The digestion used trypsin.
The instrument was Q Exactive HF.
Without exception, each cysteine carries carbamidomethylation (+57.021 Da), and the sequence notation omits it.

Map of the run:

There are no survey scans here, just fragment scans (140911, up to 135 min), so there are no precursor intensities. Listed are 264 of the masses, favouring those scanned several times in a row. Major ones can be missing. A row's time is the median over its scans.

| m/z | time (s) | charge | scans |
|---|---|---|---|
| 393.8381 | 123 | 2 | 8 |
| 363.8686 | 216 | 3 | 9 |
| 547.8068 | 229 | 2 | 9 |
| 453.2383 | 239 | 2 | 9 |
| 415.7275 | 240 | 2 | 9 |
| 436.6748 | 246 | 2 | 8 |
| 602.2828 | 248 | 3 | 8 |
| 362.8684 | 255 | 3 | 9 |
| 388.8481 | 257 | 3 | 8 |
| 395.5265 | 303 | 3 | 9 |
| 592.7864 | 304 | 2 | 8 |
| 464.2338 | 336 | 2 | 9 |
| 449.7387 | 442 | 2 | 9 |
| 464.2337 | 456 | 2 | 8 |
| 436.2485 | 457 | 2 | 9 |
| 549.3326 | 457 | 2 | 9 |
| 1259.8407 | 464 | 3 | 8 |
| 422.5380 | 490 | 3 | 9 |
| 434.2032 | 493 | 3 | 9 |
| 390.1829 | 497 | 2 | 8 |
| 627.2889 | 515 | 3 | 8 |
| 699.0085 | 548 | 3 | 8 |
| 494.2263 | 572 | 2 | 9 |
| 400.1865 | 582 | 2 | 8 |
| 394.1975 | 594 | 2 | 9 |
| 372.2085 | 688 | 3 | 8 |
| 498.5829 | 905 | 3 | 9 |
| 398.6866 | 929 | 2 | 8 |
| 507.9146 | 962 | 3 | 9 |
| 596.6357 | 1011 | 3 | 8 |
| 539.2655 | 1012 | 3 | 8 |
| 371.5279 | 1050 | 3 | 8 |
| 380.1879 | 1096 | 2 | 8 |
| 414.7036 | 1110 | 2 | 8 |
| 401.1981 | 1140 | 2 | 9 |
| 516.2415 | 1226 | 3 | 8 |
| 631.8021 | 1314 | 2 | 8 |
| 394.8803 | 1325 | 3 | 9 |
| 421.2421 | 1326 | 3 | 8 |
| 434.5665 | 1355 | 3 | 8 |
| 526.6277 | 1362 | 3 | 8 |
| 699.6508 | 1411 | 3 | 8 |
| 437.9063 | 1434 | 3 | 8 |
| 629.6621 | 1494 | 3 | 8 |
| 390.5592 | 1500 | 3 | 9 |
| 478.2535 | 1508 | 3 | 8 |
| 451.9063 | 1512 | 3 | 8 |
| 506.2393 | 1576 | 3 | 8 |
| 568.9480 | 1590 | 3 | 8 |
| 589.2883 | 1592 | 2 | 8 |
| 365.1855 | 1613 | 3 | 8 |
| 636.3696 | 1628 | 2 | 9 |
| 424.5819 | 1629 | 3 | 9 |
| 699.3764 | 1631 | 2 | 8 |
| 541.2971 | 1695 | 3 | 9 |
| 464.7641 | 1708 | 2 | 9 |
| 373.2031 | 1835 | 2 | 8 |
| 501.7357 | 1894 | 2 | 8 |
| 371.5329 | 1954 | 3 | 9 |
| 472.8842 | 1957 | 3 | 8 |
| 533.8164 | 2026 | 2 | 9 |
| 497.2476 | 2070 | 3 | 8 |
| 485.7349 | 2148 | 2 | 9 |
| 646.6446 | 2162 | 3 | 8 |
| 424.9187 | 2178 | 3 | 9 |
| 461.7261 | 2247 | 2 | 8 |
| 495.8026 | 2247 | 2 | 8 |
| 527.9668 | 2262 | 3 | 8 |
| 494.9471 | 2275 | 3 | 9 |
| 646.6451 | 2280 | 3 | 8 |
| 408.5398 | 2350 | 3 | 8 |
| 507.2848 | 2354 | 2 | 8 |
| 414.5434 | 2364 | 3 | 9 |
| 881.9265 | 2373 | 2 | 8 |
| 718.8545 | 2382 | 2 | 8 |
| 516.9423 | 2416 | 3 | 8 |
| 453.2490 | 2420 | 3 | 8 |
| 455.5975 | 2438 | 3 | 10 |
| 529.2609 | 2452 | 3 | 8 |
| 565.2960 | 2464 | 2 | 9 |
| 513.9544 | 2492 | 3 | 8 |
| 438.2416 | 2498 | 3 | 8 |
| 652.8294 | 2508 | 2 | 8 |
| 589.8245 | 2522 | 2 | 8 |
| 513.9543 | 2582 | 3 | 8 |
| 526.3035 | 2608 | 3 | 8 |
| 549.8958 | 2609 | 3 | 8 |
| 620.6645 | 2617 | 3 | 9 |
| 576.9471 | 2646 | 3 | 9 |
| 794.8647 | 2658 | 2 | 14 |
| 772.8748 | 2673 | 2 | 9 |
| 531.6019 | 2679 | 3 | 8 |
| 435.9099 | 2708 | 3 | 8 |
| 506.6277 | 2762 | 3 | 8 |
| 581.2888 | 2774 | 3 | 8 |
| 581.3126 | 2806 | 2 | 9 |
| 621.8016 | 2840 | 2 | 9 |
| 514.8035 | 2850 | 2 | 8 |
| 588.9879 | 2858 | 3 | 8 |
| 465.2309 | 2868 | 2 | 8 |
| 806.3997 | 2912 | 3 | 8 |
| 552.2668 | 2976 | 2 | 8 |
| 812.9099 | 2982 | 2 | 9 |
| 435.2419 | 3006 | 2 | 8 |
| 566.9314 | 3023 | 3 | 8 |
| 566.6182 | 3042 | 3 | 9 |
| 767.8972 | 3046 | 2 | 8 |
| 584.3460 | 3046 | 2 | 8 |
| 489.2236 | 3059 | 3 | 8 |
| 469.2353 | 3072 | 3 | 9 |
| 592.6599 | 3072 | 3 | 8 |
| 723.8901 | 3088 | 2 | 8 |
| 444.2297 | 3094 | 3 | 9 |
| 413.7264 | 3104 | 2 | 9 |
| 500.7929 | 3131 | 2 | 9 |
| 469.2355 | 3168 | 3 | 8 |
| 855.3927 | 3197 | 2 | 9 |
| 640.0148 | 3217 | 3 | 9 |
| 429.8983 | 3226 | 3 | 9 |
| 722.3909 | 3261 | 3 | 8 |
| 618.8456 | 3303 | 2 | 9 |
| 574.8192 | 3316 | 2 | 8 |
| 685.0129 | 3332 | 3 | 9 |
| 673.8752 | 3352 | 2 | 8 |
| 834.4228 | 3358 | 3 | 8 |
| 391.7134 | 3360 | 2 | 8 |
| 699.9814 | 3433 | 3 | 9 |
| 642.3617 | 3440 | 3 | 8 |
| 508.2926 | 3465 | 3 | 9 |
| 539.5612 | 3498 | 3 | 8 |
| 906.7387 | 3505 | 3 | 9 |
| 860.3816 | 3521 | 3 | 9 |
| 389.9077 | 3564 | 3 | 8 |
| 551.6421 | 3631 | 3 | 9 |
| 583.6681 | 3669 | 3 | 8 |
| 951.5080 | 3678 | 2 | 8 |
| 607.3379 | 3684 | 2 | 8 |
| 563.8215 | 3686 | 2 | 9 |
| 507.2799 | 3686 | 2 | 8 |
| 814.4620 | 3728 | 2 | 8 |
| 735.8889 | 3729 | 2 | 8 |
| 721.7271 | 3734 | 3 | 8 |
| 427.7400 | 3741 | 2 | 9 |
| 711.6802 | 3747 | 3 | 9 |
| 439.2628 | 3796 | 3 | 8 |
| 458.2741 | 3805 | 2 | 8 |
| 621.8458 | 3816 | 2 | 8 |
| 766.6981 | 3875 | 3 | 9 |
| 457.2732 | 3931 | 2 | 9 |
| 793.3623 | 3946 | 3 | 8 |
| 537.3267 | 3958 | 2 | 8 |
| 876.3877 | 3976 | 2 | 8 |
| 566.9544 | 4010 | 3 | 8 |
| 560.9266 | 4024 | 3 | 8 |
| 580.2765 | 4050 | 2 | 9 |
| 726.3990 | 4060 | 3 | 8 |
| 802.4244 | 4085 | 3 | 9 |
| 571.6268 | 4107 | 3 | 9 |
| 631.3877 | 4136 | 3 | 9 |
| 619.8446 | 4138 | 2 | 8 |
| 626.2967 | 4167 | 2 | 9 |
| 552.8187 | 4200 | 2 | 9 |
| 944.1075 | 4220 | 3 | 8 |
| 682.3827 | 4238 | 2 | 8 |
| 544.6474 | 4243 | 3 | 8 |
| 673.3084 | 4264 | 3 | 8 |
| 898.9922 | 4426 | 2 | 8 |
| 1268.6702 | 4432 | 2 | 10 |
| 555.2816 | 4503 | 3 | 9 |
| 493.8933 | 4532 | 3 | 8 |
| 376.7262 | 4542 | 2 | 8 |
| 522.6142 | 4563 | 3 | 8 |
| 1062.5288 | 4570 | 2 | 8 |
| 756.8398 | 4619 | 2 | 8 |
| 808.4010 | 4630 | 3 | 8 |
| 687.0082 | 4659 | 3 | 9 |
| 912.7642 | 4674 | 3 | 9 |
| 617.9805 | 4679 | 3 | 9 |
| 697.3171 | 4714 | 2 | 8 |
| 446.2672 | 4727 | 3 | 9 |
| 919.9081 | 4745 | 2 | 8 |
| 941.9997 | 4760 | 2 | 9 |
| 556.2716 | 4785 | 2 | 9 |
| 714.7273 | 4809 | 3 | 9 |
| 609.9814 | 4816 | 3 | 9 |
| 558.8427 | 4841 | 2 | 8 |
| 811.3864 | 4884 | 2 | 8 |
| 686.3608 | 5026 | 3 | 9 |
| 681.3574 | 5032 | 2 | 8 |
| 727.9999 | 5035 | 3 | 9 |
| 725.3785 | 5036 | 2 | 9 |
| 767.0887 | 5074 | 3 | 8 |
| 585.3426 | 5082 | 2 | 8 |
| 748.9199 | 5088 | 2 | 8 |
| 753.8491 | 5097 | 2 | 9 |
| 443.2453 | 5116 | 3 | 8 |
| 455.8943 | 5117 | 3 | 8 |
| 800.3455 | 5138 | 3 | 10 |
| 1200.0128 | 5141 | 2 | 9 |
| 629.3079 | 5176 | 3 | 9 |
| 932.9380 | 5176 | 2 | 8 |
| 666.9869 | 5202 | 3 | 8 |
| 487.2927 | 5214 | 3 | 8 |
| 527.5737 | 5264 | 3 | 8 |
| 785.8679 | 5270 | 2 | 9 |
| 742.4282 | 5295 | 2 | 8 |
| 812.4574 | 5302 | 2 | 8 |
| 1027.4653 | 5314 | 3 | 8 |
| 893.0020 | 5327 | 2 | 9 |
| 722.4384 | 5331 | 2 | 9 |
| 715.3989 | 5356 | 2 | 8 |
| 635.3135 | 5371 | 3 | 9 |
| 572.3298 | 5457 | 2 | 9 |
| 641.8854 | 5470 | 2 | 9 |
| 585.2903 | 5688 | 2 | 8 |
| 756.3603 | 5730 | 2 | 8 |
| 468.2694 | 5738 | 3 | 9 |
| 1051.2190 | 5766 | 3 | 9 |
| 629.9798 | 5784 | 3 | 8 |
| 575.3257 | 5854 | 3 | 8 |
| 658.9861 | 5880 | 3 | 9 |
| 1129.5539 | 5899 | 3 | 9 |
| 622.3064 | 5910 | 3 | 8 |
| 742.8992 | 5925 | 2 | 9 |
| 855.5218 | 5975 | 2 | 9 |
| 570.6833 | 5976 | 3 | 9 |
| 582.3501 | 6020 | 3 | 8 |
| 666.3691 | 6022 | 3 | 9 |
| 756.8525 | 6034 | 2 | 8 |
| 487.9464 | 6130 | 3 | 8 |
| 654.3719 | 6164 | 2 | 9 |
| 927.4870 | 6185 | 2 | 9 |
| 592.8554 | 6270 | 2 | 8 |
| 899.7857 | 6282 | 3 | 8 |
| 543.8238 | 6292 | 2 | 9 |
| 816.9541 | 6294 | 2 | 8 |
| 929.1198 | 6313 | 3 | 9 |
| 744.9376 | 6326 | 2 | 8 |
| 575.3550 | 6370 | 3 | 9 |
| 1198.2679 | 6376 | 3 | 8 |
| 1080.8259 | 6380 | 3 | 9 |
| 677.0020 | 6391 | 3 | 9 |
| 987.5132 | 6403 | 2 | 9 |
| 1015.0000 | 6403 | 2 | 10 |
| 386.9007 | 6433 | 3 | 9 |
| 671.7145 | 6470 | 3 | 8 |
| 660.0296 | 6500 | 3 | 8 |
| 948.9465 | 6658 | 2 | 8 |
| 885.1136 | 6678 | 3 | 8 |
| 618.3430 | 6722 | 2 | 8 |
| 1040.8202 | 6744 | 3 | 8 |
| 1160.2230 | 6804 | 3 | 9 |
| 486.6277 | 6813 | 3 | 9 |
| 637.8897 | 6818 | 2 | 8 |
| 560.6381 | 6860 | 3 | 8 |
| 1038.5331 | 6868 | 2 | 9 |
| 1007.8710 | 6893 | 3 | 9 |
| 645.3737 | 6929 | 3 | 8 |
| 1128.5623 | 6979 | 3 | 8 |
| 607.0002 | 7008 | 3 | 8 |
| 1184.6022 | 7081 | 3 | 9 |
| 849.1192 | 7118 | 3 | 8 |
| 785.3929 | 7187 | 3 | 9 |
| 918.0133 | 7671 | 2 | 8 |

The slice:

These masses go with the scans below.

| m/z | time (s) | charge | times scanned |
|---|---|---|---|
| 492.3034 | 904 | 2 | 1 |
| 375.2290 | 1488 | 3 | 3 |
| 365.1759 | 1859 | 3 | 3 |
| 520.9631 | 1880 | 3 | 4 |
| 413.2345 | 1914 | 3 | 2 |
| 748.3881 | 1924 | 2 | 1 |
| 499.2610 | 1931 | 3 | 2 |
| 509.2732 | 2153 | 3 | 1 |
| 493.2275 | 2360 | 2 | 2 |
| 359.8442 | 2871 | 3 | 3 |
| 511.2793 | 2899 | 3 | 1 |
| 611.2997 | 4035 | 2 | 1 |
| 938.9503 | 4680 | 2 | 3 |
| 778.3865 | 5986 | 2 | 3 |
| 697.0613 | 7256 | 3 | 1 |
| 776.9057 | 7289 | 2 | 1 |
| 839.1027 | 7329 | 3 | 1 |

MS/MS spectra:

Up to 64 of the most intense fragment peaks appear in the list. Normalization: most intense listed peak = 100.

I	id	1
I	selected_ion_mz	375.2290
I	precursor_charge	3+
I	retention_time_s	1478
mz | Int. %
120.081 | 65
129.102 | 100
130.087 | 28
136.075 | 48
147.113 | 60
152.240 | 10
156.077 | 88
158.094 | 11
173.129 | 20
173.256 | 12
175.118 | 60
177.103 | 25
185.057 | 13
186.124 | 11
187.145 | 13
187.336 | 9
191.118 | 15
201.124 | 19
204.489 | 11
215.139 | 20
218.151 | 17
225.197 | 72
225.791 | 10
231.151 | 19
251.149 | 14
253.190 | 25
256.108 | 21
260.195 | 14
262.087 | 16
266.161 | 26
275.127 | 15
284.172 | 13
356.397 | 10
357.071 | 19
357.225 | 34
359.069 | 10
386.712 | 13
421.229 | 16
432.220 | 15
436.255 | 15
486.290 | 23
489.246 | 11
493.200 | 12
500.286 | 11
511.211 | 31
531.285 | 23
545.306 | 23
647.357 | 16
Call: no peptide assigned

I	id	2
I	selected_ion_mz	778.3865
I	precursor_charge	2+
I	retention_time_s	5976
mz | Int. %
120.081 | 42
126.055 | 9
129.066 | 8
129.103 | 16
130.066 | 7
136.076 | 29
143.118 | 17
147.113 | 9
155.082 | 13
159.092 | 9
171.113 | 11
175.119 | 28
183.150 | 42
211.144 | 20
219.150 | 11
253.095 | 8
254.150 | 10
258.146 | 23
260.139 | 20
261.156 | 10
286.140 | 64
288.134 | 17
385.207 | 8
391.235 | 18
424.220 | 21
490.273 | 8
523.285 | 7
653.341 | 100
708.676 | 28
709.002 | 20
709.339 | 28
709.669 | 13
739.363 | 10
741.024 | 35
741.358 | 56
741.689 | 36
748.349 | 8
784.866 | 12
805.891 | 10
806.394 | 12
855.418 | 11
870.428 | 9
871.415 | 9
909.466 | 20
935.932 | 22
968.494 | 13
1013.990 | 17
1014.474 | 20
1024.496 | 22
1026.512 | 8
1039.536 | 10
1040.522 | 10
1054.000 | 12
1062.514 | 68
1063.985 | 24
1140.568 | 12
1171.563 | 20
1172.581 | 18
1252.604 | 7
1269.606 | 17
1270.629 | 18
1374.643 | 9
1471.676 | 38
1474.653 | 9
Call: DGIVFDGLTDVYNK (99%)
Ions assigned: 120.081 [immonium F], 129.103 [y1-18], 136.076 [immonium Y], 147.113 [y1], 258.146 [a3], 261.156 [y2], 286.140 [b3], 385.207 [b4], 424.220 [y3], 523.285 [y4], 739.363 [y6], 909.466 [y8], 1024.496 [y9], 1171.563 [y10], 1270.629 [y11]

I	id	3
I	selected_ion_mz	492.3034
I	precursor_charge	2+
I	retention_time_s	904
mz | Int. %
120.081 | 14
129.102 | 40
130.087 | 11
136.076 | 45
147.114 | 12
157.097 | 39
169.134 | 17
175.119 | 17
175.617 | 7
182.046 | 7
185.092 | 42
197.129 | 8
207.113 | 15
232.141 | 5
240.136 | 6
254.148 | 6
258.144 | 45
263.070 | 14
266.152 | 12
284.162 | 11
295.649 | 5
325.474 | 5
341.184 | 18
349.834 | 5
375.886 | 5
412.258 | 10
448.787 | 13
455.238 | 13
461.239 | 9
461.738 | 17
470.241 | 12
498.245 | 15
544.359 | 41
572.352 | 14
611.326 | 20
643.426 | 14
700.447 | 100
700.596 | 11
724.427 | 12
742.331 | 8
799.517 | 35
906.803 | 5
Call: SPVGVGALRK (99%)
Ions assigned: 129.102 [y1-18], 130.087 [y1-17], 147.114 [y1], 157.097 [a2], 169.134 [PV-28 internal], 185.092 [b2], 197.129 [PV internal], 254.148 [PVG internal], 266.152 [b3-18], 284.162 [b3], 341.184 [b4], 448.787 [y9(2+)], 544.359 [y5], 643.426 [y6], 700.447 [y7], 799.517 [y8]

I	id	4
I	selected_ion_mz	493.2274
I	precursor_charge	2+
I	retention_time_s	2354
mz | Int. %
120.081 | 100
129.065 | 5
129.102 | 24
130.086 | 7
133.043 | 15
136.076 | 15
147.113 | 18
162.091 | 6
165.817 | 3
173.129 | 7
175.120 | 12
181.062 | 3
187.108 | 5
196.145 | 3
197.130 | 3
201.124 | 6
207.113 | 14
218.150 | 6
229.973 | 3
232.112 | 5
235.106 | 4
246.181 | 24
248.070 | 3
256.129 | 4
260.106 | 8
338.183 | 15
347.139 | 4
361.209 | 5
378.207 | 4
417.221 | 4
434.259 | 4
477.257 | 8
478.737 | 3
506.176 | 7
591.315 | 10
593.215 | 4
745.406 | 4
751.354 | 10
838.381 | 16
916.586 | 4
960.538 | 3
Call: FSCVMDVK (99%)
Ions assigned: 120.081 [immonium F], 129.102 [y1-18], 130.086 [y1-17], 133.043 [immonium C(cam)], 147.113 [y1], 207.113 [a2], 232.112 [CV-28 internal], 235.106 [b2], 246.181 [y2], 248.070 [SC internal], 260.106 [CV internal], 347.139 [SCV internal], 361.209 [y3], 506.176 [CVMD internal], 591.315 [y5], 751.354 [y6], 838.381 [y7]

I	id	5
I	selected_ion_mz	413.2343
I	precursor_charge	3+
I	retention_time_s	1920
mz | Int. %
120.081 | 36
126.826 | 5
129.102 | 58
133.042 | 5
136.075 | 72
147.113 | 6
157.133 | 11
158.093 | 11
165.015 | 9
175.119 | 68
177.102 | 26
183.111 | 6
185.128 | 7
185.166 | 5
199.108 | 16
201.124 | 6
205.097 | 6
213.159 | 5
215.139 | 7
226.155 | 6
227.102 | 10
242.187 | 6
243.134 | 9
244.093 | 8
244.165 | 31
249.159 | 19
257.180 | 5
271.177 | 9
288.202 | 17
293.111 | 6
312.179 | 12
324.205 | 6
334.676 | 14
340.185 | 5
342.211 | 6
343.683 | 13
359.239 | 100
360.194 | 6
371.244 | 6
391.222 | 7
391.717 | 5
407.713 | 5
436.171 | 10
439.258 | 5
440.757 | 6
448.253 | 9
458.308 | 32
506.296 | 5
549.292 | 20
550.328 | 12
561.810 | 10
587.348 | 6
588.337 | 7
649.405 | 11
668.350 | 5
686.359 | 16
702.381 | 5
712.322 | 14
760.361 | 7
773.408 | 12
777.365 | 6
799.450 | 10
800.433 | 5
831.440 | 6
Call: PELVIHTSVSR (99%)
Ions assigned: 158.093 [y1-17], 175.119 [y1], 199.108 [a2], 227.102 [b2], 334.676 [y6-18(2+)], 340.185 [b3], 343.683 [y6(2+)], 391.222 [y7-18(2+)], 391.717 [y7-17(2+)], 439.258 [b4], 440.757 [y8-18(2+)], 448.253 [y4], 506.296 [y9(2+)], 549.292 [y5], 561.810 [y10-18(2+)], 668.350 [y6-18], 686.359 [y6], 799.450 [y7]

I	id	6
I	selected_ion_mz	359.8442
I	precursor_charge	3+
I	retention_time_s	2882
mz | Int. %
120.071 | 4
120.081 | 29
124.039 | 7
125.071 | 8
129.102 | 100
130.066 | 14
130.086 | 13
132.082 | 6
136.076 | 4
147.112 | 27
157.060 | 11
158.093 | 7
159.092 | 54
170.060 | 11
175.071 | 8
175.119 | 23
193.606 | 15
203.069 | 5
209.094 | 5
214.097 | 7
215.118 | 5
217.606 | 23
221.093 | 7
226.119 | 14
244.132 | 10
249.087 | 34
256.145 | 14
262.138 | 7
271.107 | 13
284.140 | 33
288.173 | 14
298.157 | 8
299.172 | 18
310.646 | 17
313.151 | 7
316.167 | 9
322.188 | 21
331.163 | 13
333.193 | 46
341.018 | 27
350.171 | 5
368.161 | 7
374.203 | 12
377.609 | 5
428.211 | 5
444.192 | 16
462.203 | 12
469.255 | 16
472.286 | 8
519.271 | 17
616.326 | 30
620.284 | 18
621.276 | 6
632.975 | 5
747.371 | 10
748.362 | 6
Call: SDKMPWWK (99%)
Ions assigned: 129.102 [y1-18], 130.086 [y1-17], 147.112 [y1], 159.092 [immonium W], 175.071 [a2], 203.069 [b2], 313.151 [b3-18], 316.167 [y2-17], 331.163 [b3], 333.193 [y2], 444.192 [b4-18], 462.203 [b4], 519.271 [y3], 616.326 [y4], 747.371 [y5]

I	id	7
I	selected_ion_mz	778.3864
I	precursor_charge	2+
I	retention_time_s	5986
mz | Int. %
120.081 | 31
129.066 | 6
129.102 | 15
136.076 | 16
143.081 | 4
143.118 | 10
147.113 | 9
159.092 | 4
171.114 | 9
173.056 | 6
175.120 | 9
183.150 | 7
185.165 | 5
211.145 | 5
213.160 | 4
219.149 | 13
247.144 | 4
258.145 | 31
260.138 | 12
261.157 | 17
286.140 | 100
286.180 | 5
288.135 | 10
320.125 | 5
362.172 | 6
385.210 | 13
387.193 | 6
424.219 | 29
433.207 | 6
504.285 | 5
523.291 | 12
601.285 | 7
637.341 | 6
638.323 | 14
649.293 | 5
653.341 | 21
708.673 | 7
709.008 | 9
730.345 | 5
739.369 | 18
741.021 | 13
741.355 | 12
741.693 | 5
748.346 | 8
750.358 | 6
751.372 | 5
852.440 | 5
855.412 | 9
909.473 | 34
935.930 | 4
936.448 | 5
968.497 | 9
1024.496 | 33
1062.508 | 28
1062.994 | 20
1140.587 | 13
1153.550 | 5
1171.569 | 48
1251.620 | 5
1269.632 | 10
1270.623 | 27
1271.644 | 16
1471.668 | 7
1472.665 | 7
The same precursor as scan 2 and at about the same time. Shared peaks include that scan's y2, y3, y4, y6, y8, y9, y10 and y11.
Call: DGIVFDGLTDVYNK (99%)
Ions assigned: 120.081 [immonium F], 129.102 [y1-18], 136.076 [immonium Y], 143.118 [GI-28 internal], 147.113 [y1], 171.114 [GI internal], 173.056 [b2], 185.165 [IV-28 internal], 213.160 [IV internal], 219.149 [VF-28 internal], 247.144 [VF internal], 258.145 [a3], 261.157 [y2], 286.140 [b3], 320.125 [FDG internal], 362.172 [VFD internal], 385.210 [b4], 424.219 [y3], 433.207 [FDGL internal], 523.291 [y4], 638.323 [y5], 739.369 [y6], 852.440 [y7], 909.473 [y8], 1024.496 [y9], 1153.550 [y10-18], 1171.569 [y10], 1270.623 [y11]

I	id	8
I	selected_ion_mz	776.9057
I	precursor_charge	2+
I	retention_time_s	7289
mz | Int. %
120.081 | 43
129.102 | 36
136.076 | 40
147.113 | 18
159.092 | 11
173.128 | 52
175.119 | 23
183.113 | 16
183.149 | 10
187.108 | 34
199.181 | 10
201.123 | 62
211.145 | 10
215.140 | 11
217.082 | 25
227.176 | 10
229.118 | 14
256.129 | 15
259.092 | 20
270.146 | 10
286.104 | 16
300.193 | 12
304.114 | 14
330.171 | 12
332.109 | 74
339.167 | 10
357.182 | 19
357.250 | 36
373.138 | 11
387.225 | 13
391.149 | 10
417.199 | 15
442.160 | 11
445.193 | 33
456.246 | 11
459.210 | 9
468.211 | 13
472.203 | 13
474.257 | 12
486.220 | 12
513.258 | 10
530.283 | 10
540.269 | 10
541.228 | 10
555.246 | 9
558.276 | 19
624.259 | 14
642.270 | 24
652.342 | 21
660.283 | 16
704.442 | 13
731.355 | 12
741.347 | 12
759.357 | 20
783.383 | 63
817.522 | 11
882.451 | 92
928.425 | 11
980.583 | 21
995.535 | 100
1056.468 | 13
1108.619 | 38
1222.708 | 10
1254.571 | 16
Call: TDDLLLVMSNLYR (99%)
Ions assigned: 136.076 [immonium Y], 175.119 [y1], 217.082 [b2], 304.114 [a3], 332.109 [b3], 417.199 [a4], 445.193 [b4], 530.283 [a5], 540.269 [b5-18], 558.276 [b5], 652.342 [y5], 783.383 [y6], 882.451 [y7], 995.535 [y8], 1108.619 [y9]

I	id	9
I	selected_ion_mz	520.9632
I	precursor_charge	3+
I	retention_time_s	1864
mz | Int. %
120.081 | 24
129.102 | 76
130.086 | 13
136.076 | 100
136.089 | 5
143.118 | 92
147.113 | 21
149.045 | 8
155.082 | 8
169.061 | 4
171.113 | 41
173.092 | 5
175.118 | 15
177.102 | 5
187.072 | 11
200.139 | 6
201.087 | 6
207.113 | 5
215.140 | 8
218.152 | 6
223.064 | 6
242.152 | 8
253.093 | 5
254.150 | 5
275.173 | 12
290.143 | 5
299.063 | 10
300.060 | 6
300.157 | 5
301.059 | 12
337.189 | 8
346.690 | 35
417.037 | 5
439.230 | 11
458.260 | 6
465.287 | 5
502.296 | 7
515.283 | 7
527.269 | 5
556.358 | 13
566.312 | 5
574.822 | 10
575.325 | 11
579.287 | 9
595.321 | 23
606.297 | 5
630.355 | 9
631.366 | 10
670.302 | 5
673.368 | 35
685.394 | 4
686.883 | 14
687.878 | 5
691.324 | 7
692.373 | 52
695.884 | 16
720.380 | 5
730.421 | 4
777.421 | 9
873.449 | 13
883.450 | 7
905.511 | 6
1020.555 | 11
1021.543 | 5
Call: AVELKDKFQNIGAK (99%)
Ions assigned: 120.081 [immonium F], 129.102 [y1-18], 130.086 [y1-17], 143.118 [a2], 147.113 [y1], 171.113 [b2], 200.139 [y2-18], 218.152 [y2], 242.152 [IGA internal], 275.173 [y3], 300.157 [b3], 502.296 [y5], 515.283 [p-17(3+)], 566.312 [y10-17(2+)], 574.822 [y10(2+)], 575.325 [y10(2+)+i], 630.355 [y6], 631.366 [y11(2+)], 686.883 [y12-18(2+)], 695.884 [y12(2+)], 777.421 [y7], 905.511 [y8], 1020.555 [y9]

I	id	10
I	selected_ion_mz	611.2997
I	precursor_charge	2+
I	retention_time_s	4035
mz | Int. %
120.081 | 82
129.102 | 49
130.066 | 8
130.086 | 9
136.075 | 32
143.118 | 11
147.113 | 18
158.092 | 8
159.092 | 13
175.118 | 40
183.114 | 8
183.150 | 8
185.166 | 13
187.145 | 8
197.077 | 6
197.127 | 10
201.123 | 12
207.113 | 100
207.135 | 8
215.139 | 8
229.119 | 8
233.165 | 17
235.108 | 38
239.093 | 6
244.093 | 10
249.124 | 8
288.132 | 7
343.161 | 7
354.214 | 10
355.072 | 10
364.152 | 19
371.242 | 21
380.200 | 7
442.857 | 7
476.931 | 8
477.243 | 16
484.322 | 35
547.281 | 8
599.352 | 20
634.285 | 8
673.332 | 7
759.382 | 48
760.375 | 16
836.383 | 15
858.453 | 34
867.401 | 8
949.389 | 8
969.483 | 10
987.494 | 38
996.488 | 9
Call: SFEVCDLPVR (99%)
Ions assigned: 120.081 [immonium F], 158.092 [y1-17], 175.118 [y1], 197.127 [PV internal], 201.123 [EV-28 internal], 207.113 [a2], 229.119 [EV internal], 235.108 [b2], 354.214 [y3-17], 364.152 [b3], 371.242 [y3], 380.200 [y6(2+)], 484.322 [y4], 599.352 [y5], 759.382 [y6], 858.453 [y7], 969.483 [y8-18], 987.494 [y8]

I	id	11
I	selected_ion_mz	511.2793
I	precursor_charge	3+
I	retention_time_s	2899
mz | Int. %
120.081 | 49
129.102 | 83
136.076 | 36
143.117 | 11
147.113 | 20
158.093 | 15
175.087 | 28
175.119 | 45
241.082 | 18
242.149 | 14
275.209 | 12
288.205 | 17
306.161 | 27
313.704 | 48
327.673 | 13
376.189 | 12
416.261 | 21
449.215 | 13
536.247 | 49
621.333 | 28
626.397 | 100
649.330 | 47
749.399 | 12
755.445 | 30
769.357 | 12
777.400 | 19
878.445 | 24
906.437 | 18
Call: RYESLQEPLQIR (99%)
Ions assigned: 136.076 [immonium Y], 158.093 [y1-17], 175.119 [y1], 242.149 [LQ internal], 288.205 [y2], 313.704 [y5(2+)], 416.261 [y3], 449.215 [b3], 536.247 [b4], 621.333 [a5], 626.397 [y5], 649.330 [b5], 749.399 [a6], 755.445 [y6], 777.400 [b6], 906.437 [b7]

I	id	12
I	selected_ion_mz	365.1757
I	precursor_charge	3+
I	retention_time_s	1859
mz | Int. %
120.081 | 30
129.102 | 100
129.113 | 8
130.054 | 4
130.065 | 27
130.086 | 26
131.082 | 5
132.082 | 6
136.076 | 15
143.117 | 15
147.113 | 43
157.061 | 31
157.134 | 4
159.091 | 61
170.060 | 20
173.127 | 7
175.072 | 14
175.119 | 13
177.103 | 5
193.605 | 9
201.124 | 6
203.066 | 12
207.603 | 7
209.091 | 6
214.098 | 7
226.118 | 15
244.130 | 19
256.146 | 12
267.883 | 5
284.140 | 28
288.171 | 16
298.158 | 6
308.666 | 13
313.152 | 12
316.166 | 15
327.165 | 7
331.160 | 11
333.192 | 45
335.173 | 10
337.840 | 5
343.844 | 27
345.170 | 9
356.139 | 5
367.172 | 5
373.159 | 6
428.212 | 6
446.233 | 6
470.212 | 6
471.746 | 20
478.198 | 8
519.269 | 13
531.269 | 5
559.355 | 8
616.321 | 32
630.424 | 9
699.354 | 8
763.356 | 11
Against scan 6, this peptide measures about 15.99 Da heavier. The peaks in common include that scan's b2, b3, y1, y2, y3 and y4. Moved by the same mass: scan 6's b4 to 478.198, y5 to 763.356.
Call: SDKM(ox)PWWK (99%)
Ions assigned: 129.102 [y1-18], 130.086 [y1-17], 147.113 [y1], 159.091 [immonium W], 175.072 [a2], 203.066 [b2], 308.666 [y4(2+)], 313.152 [b3-18], 316.166 [y2-17], 331.160 [b3], 333.192 [y2], 343.844 [p-64(3+)], 446.233 [y6(2+)], 478.198 [b4], 519.269 [y3], 616.321 [y4], 763.356 [y5]

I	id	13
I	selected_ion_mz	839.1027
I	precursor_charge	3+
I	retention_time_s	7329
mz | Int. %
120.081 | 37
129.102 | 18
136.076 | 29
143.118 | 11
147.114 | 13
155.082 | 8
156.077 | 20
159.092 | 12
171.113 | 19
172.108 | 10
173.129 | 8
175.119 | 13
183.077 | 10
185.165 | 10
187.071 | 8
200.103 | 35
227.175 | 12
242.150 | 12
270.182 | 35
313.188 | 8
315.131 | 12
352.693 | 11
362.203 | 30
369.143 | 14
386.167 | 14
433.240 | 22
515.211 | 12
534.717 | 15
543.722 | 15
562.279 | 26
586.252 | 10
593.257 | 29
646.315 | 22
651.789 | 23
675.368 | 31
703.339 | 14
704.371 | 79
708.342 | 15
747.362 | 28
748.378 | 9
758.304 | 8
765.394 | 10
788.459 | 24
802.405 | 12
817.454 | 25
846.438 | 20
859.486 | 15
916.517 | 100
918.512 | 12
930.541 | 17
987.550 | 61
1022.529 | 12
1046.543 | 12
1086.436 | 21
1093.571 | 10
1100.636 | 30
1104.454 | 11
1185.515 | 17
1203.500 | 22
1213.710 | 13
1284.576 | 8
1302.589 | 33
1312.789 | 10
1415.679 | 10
Call: AQDAEAGDGTTSVVILAGALLEASQK (99%)
Ions assigned: 129.102 [y1-18], 147.114 [y1], 172.108 [a2], 183.077 [b2-17], 187.071 [DA internal], 200.103 [b2], 227.175 [IL internal], 242.150 [LAG internal], 313.188 [LAGA internal], 315.131 [b3], 362.203 [y3], 369.143 [b4-17], 386.167 [b4], 433.240 [y4], 515.211 [b5], 562.279 [y5], 586.252 [b6], 675.368 [y6], 758.304 [b8], 788.459 [y7], 859.486 [y8], 916.517 [y9], 987.550 [y10], 1086.436 [b12-18], 1100.636 [y11], 1104.454 [b12], 1185.515 [b13-18], 1203.500 [b13], 1213.710 [y12], 1284.576 [b14-18], 1302.589 [b14], 1312.789 [y13], 1415.679 [b15]

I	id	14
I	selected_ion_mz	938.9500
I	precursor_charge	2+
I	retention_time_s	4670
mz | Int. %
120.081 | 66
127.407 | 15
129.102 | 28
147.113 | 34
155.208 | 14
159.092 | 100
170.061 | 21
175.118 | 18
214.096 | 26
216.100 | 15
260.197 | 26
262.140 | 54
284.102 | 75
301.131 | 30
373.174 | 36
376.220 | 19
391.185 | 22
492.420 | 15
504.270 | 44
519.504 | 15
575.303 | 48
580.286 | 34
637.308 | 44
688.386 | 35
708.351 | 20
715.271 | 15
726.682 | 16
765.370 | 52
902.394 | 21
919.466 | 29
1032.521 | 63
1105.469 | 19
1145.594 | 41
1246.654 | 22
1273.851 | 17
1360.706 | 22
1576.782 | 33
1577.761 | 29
Call: WNTDNTLNTELALEDK (99%)
Ions assigned: 129.102 [y1-18], 147.113 [y1], 159.092 [immonium W], 216.100 [NT internal], 262.140 [y2], 284.102 [b2-17], 301.131 [b2], 373.174 [y3-18], 391.185 [y3], 504.270 [y4], 575.303 [y5], 688.386 [y6], 715.271 [b6-17], 1032.521 [y9], 1145.594 [y10], 1246.654 [y11], 1360.706 [y12], 1576.782 [y14]

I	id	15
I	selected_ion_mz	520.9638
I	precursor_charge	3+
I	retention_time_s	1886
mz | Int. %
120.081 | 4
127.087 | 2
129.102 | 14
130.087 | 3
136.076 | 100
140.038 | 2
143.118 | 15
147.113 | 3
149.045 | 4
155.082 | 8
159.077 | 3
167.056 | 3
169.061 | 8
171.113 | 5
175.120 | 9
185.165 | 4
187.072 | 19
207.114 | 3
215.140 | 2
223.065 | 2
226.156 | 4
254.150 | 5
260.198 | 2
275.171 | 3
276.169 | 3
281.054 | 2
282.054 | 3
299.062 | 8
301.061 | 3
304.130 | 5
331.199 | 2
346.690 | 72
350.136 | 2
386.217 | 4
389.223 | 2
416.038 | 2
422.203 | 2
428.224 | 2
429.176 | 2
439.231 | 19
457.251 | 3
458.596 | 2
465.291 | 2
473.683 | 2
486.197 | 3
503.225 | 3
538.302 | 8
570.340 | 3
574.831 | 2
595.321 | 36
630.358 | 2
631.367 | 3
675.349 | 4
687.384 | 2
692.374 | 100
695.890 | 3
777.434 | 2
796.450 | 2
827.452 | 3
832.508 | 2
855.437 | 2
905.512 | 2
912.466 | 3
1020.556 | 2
The same precursor as scan 9 and at about the same time. Shared peaks include that scan's y3, y6, y7, y8, y9, y10(2+), y11(2+) and y12(2+).
Call: AVELKDKFQNIGAK (90%)
Ions assigned: 120.081 [immonium F], 129.102 [y1-18], 130.087 [y1-17], 143.118 [a2], 147.113 [y1], 171.113 [b2], 275.171 [y3], 389.223 [y7(2+)], 574.831 [y10(2+)], 630.358 [y6], 631.367 [y11(2+)], 687.384 [y12-17(2+)], 695.890 [y12(2+)], 777.434 [y7], 905.512 [y8], 1020.556 [y9]

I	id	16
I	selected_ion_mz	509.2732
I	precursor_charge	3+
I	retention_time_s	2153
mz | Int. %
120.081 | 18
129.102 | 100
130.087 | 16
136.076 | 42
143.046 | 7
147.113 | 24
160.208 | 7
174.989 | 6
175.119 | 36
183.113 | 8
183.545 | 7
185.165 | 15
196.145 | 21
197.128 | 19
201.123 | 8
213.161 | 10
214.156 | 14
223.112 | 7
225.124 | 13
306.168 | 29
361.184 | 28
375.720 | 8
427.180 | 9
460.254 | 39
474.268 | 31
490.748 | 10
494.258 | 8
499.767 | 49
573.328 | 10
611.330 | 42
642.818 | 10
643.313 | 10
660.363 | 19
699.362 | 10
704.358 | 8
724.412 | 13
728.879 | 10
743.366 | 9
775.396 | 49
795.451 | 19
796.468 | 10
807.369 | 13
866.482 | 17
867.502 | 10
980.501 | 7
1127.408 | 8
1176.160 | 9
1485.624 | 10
Call: KLDDSTAALHELGR (90%)
Ions assigned: 175.119 [y1], 306.168 [y5(2+)], 474.268 [y4], 611.330 [y5], 642.818 [y12(2+)], 699.362 [y13(2+)], 724.412 [y6], 795.451 [y7], 866.482 [y8]

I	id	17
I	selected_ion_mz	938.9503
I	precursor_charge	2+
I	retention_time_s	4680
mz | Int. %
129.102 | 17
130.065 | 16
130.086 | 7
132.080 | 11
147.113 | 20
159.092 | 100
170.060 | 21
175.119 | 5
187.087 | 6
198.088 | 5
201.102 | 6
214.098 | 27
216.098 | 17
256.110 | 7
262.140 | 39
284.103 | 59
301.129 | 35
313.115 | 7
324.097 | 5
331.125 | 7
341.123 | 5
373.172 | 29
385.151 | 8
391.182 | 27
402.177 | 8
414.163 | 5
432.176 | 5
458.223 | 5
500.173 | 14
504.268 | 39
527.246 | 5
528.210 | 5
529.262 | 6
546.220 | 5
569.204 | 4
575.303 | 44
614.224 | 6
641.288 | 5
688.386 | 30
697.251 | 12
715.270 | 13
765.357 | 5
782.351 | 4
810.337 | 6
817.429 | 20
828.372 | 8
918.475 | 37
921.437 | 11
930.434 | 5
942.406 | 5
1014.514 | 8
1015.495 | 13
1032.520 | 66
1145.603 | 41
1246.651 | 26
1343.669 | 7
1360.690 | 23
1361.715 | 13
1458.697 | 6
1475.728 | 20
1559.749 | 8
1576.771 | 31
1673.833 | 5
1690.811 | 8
The same precursor as scan 14 and at about the same time. Shared peaks include scan 14's y4, y5, y6, y9, y10, y11, y12 and y14.
Call: WNTDNTLNTELALEDK (99%)
Ions assigned: 129.102 [y1-18], 130.086 [y1-17], 147.113 [y1], 159.092 [immonium W], 198.088 [NT-18 internal], 216.098 [NT internal], 262.140 [y2], 284.103 [b2-17], 301.129 [b2], 313.115 [NTD-18 internal], 331.125 [NTD internal], 373.172 [y3-18], 385.151 [b3-17], 391.182 [y3], 402.177 [b3], 432.176 [TDNT internal], 458.223 [LNTE internal], 500.173 [b4-17], 504.268 [y4], 575.303 [y5], 614.224 [b5-17], 688.386 [y6], 715.270 [b6-17], 817.429 [y7], 918.475 [y8], 930.434 [p-17(2+)], 1014.514 [y9-18], 1015.495 [y9-17], 1032.520 [y9], 1145.603 [y10], 1246.651 [y11], 1343.669 [y12-17], 1360.690 [y12], 1458.697 [y13-17], 1475.728 [y13], 1559.749 [y14-17], 1576.771 [y14], 1690.811 [y15]

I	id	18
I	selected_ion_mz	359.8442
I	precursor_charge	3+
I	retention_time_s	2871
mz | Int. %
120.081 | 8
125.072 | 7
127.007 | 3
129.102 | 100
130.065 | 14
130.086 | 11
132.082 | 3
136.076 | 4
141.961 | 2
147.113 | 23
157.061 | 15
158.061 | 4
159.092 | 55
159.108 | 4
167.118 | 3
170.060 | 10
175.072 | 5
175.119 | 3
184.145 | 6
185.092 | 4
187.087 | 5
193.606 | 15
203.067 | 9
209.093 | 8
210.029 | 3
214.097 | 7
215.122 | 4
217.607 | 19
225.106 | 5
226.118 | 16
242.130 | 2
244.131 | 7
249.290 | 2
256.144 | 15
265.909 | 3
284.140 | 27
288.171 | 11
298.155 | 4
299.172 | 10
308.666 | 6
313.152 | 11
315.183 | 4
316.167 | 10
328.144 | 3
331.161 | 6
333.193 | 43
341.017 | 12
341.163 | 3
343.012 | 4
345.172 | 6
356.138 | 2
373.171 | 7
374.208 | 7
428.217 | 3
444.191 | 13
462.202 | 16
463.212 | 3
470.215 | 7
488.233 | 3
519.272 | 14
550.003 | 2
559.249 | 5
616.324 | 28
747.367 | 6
The same precursor as scan 6 and at about the same time. The peaks in common include that scan's b2, b3, b4, y1, y2, y3, y4 and y5.
Call: SDKMPWWK (99%)
Ions assigned: 129.102 [y1-18], 130.086 [y1-17], 147.113 [y1], 159.092 [immonium W], 175.072 [a2], 203.067 [b2], 308.666 [y4(2+)], 313.152 [b3-18], 315.183 [y2-18], 316.167 [y2-17], 331.161 [b3], 333.193 [y2], 373.171 [b6(2+)], 444.191 [b4-18], 462.202 [b4], 519.272 [y3], 559.249 [b5], 616.324 [y4], 747.367 [y5]

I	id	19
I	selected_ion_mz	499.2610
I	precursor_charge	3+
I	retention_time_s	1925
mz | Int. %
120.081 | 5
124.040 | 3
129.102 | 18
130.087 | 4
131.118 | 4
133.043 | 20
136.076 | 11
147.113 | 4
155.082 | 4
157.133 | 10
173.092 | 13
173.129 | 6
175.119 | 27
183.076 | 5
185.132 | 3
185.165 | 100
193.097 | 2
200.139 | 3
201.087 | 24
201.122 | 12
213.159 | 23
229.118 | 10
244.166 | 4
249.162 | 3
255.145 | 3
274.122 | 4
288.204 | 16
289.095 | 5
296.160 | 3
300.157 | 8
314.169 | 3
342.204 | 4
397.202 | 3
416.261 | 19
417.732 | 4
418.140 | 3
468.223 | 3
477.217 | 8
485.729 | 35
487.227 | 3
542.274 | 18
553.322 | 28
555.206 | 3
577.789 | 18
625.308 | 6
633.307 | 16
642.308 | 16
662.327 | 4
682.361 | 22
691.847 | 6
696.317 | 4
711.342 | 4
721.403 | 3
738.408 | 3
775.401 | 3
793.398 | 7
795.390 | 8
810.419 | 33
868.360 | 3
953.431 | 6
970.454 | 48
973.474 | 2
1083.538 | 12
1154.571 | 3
Call: LVEALCQEHQIR (99%)
Ions assigned: 133.043 [immonium C(cam)], 173.092 [EA-28 internal], 175.119 [y1], 183.076 [EA-18 internal], 185.165 [a2], 201.087 [EA internal], 201.122 [VE-28 internal], 213.159 [b2], 229.118 [VE internal], 274.122 [LC internal], 288.204 [y2], 289.095 [CQ internal], 296.160 [EAL-18 internal], 300.157 [VEA internal], 314.169 [EAL internal], 342.204 [b3], 397.202 [y6-17(2+)], 416.261 [y3], 418.140 [CQE internal], 477.217 [y7-17(2+)], 485.729 [y7(2+)], 542.274 [y8(2+)], 553.322 [y4], 577.789 [y9(2+)], 633.307 [y10-18(2+)], 642.308 [y10(2+)], 682.361 [y5], 691.847 [y11(2+)], 793.398 [y6-17], 810.419 [y6], 953.431 [y7-17], 970.454 [y7], 1083.538 [y8], 1154.571 [y9]

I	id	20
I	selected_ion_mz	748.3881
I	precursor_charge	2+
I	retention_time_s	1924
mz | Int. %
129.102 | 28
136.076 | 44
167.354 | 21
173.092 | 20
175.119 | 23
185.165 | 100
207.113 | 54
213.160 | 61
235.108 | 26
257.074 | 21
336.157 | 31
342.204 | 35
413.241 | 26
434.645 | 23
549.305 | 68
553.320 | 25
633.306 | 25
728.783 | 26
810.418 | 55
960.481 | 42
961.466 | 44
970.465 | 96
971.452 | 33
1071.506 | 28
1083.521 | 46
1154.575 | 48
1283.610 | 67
Same neutral mass as scan 19, at another charge and at about the same time. The peaks in common include that scan's b2, b3, y1, y4, y6, y7, y8 and y9.
Call: LVEALCQEHQIR (99%)
Ions assigned: 175.119 [y1], 185.165 [a2], 213.160 [b2], 342.204 [b3], 413.241 [b4], 553.320 [y4], 633.306 [y10-18(2+)], 810.418 [y6], 970.465 [y7], 1083.521 [y8], 1154.575 [y9], 1283.610 [y10]

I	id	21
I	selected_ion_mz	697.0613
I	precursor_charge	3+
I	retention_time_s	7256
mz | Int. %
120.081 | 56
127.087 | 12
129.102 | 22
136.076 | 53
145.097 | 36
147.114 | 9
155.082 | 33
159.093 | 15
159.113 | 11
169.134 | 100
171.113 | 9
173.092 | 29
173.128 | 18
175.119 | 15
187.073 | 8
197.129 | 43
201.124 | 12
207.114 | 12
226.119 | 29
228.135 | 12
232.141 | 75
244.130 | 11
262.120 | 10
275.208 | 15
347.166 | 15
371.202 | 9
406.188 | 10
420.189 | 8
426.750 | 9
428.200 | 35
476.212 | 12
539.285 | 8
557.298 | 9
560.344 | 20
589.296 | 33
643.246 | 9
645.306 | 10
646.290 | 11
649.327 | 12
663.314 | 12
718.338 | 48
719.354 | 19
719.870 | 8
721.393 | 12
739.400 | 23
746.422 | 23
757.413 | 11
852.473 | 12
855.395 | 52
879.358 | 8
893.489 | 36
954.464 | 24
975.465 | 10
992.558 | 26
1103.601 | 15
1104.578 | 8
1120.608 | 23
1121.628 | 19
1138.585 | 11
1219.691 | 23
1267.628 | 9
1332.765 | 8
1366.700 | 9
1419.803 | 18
Call: PVTSATLSIVQVFWGLDKK (99%)
Ions assigned: 120.081 [immonium F], 129.102 [y1-18], 147.114 [y1], 159.093 [immonium W], 169.134 [a2], 197.129 [b2], 275.208 [y2], 539.285 [b6-18], 557.298 [b6], 560.344 [y5], 739.400 [b8-18], 746.422 [y6], 757.413 [b8], 852.473 [b9-18], 893.489 [y7], 992.558 [y8], 1103.601 [y9-17], 1120.608 [y9], 1219.691 [y10], 1332.765 [y11], 1419.803 [y12]

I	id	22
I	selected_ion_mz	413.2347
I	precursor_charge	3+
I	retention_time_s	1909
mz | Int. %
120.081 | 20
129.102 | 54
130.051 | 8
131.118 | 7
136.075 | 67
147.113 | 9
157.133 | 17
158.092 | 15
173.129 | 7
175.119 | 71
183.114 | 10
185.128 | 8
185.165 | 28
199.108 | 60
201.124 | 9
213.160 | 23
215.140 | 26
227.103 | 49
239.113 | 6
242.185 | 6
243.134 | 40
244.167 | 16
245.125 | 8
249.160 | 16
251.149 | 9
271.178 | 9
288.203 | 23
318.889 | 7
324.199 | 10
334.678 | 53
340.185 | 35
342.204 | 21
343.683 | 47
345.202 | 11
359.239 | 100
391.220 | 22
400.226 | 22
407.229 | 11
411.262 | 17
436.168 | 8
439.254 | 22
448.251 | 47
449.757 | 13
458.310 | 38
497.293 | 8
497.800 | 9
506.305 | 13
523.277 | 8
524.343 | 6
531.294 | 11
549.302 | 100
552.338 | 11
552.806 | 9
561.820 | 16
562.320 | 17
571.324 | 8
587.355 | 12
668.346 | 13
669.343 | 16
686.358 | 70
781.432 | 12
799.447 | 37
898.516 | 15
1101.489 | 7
Same precursor as scan 5 and at about the same time. Shared peaks include scan 5's b4, y1, y4, y5, y6, y6(2+), y7 and y9(2+).
Call: PELVIHTSVSR (99%)
Ions assigned: 158.092 [y1-17], 175.119 [y1], 185.165 [LV-28 internal], 199.108 [a2], 213.160 [LV internal], 215.140 [EL-28 internal], 227.103 [b2], 239.113 [HT internal], 243.134 [EL internal], 245.125 [y2-17], 251.149 [IH internal], 334.678 [y6-18(2+)], 340.185 [b3], 342.204 [ELV internal], 343.683 [y6(2+)], 345.202 [b6(2+)], 391.220 [y7-18(2+)], 400.226 [y7(2+)], 407.229 [p-18(3+)], 411.262 [a4], 439.254 [b4], 448.251 [y4], 449.757 [y8(2+)], 497.293 [y9-18(2+)], 497.800 [y9-18(2+)+i], 506.305 [y9(2+)], 524.343 [a5], 531.294 [y5-18], 549.302 [y5], 552.338 [b5], 561.820 [y10-18(2+)], 562.320 [y10-18(2+)+i], 668.346 [y6-18], 669.343 [y6-17], 686.358 [y6], 781.432 [y7-18], 799.447 [y7], 898.516 [y8]

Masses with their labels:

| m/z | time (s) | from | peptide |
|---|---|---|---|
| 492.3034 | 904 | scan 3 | SPVGVGALRK |
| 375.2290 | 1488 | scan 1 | not assigned |
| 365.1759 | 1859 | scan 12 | SDKM(ox)PWWK |
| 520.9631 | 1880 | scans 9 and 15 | AVELKDKFQNIGAK |
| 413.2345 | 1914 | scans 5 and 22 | PELVIHTSVSR |
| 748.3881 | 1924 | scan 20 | LVEALCQEHQIR |
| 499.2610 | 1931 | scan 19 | LVEALCQEHQIR |
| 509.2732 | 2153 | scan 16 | KLDDSTAALHELGR |
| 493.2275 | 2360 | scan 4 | FSCVMDVK |
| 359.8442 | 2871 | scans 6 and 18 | SDKMPWWK |
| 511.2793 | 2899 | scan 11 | RYESLQEPLQIR |
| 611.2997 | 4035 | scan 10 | SFEVCDLPVR |
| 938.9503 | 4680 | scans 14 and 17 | WNTDNTLNTELALEDK |
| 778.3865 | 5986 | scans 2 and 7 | DGIVFDGLTDVYNK |
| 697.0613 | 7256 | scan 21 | PVTSATLSIVQVFWGLDKK |
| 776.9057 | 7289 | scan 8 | TDDLLLVMSNLYR |
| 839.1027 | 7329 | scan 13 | AQDAEAGDGTTSVVILAGALLEASQK |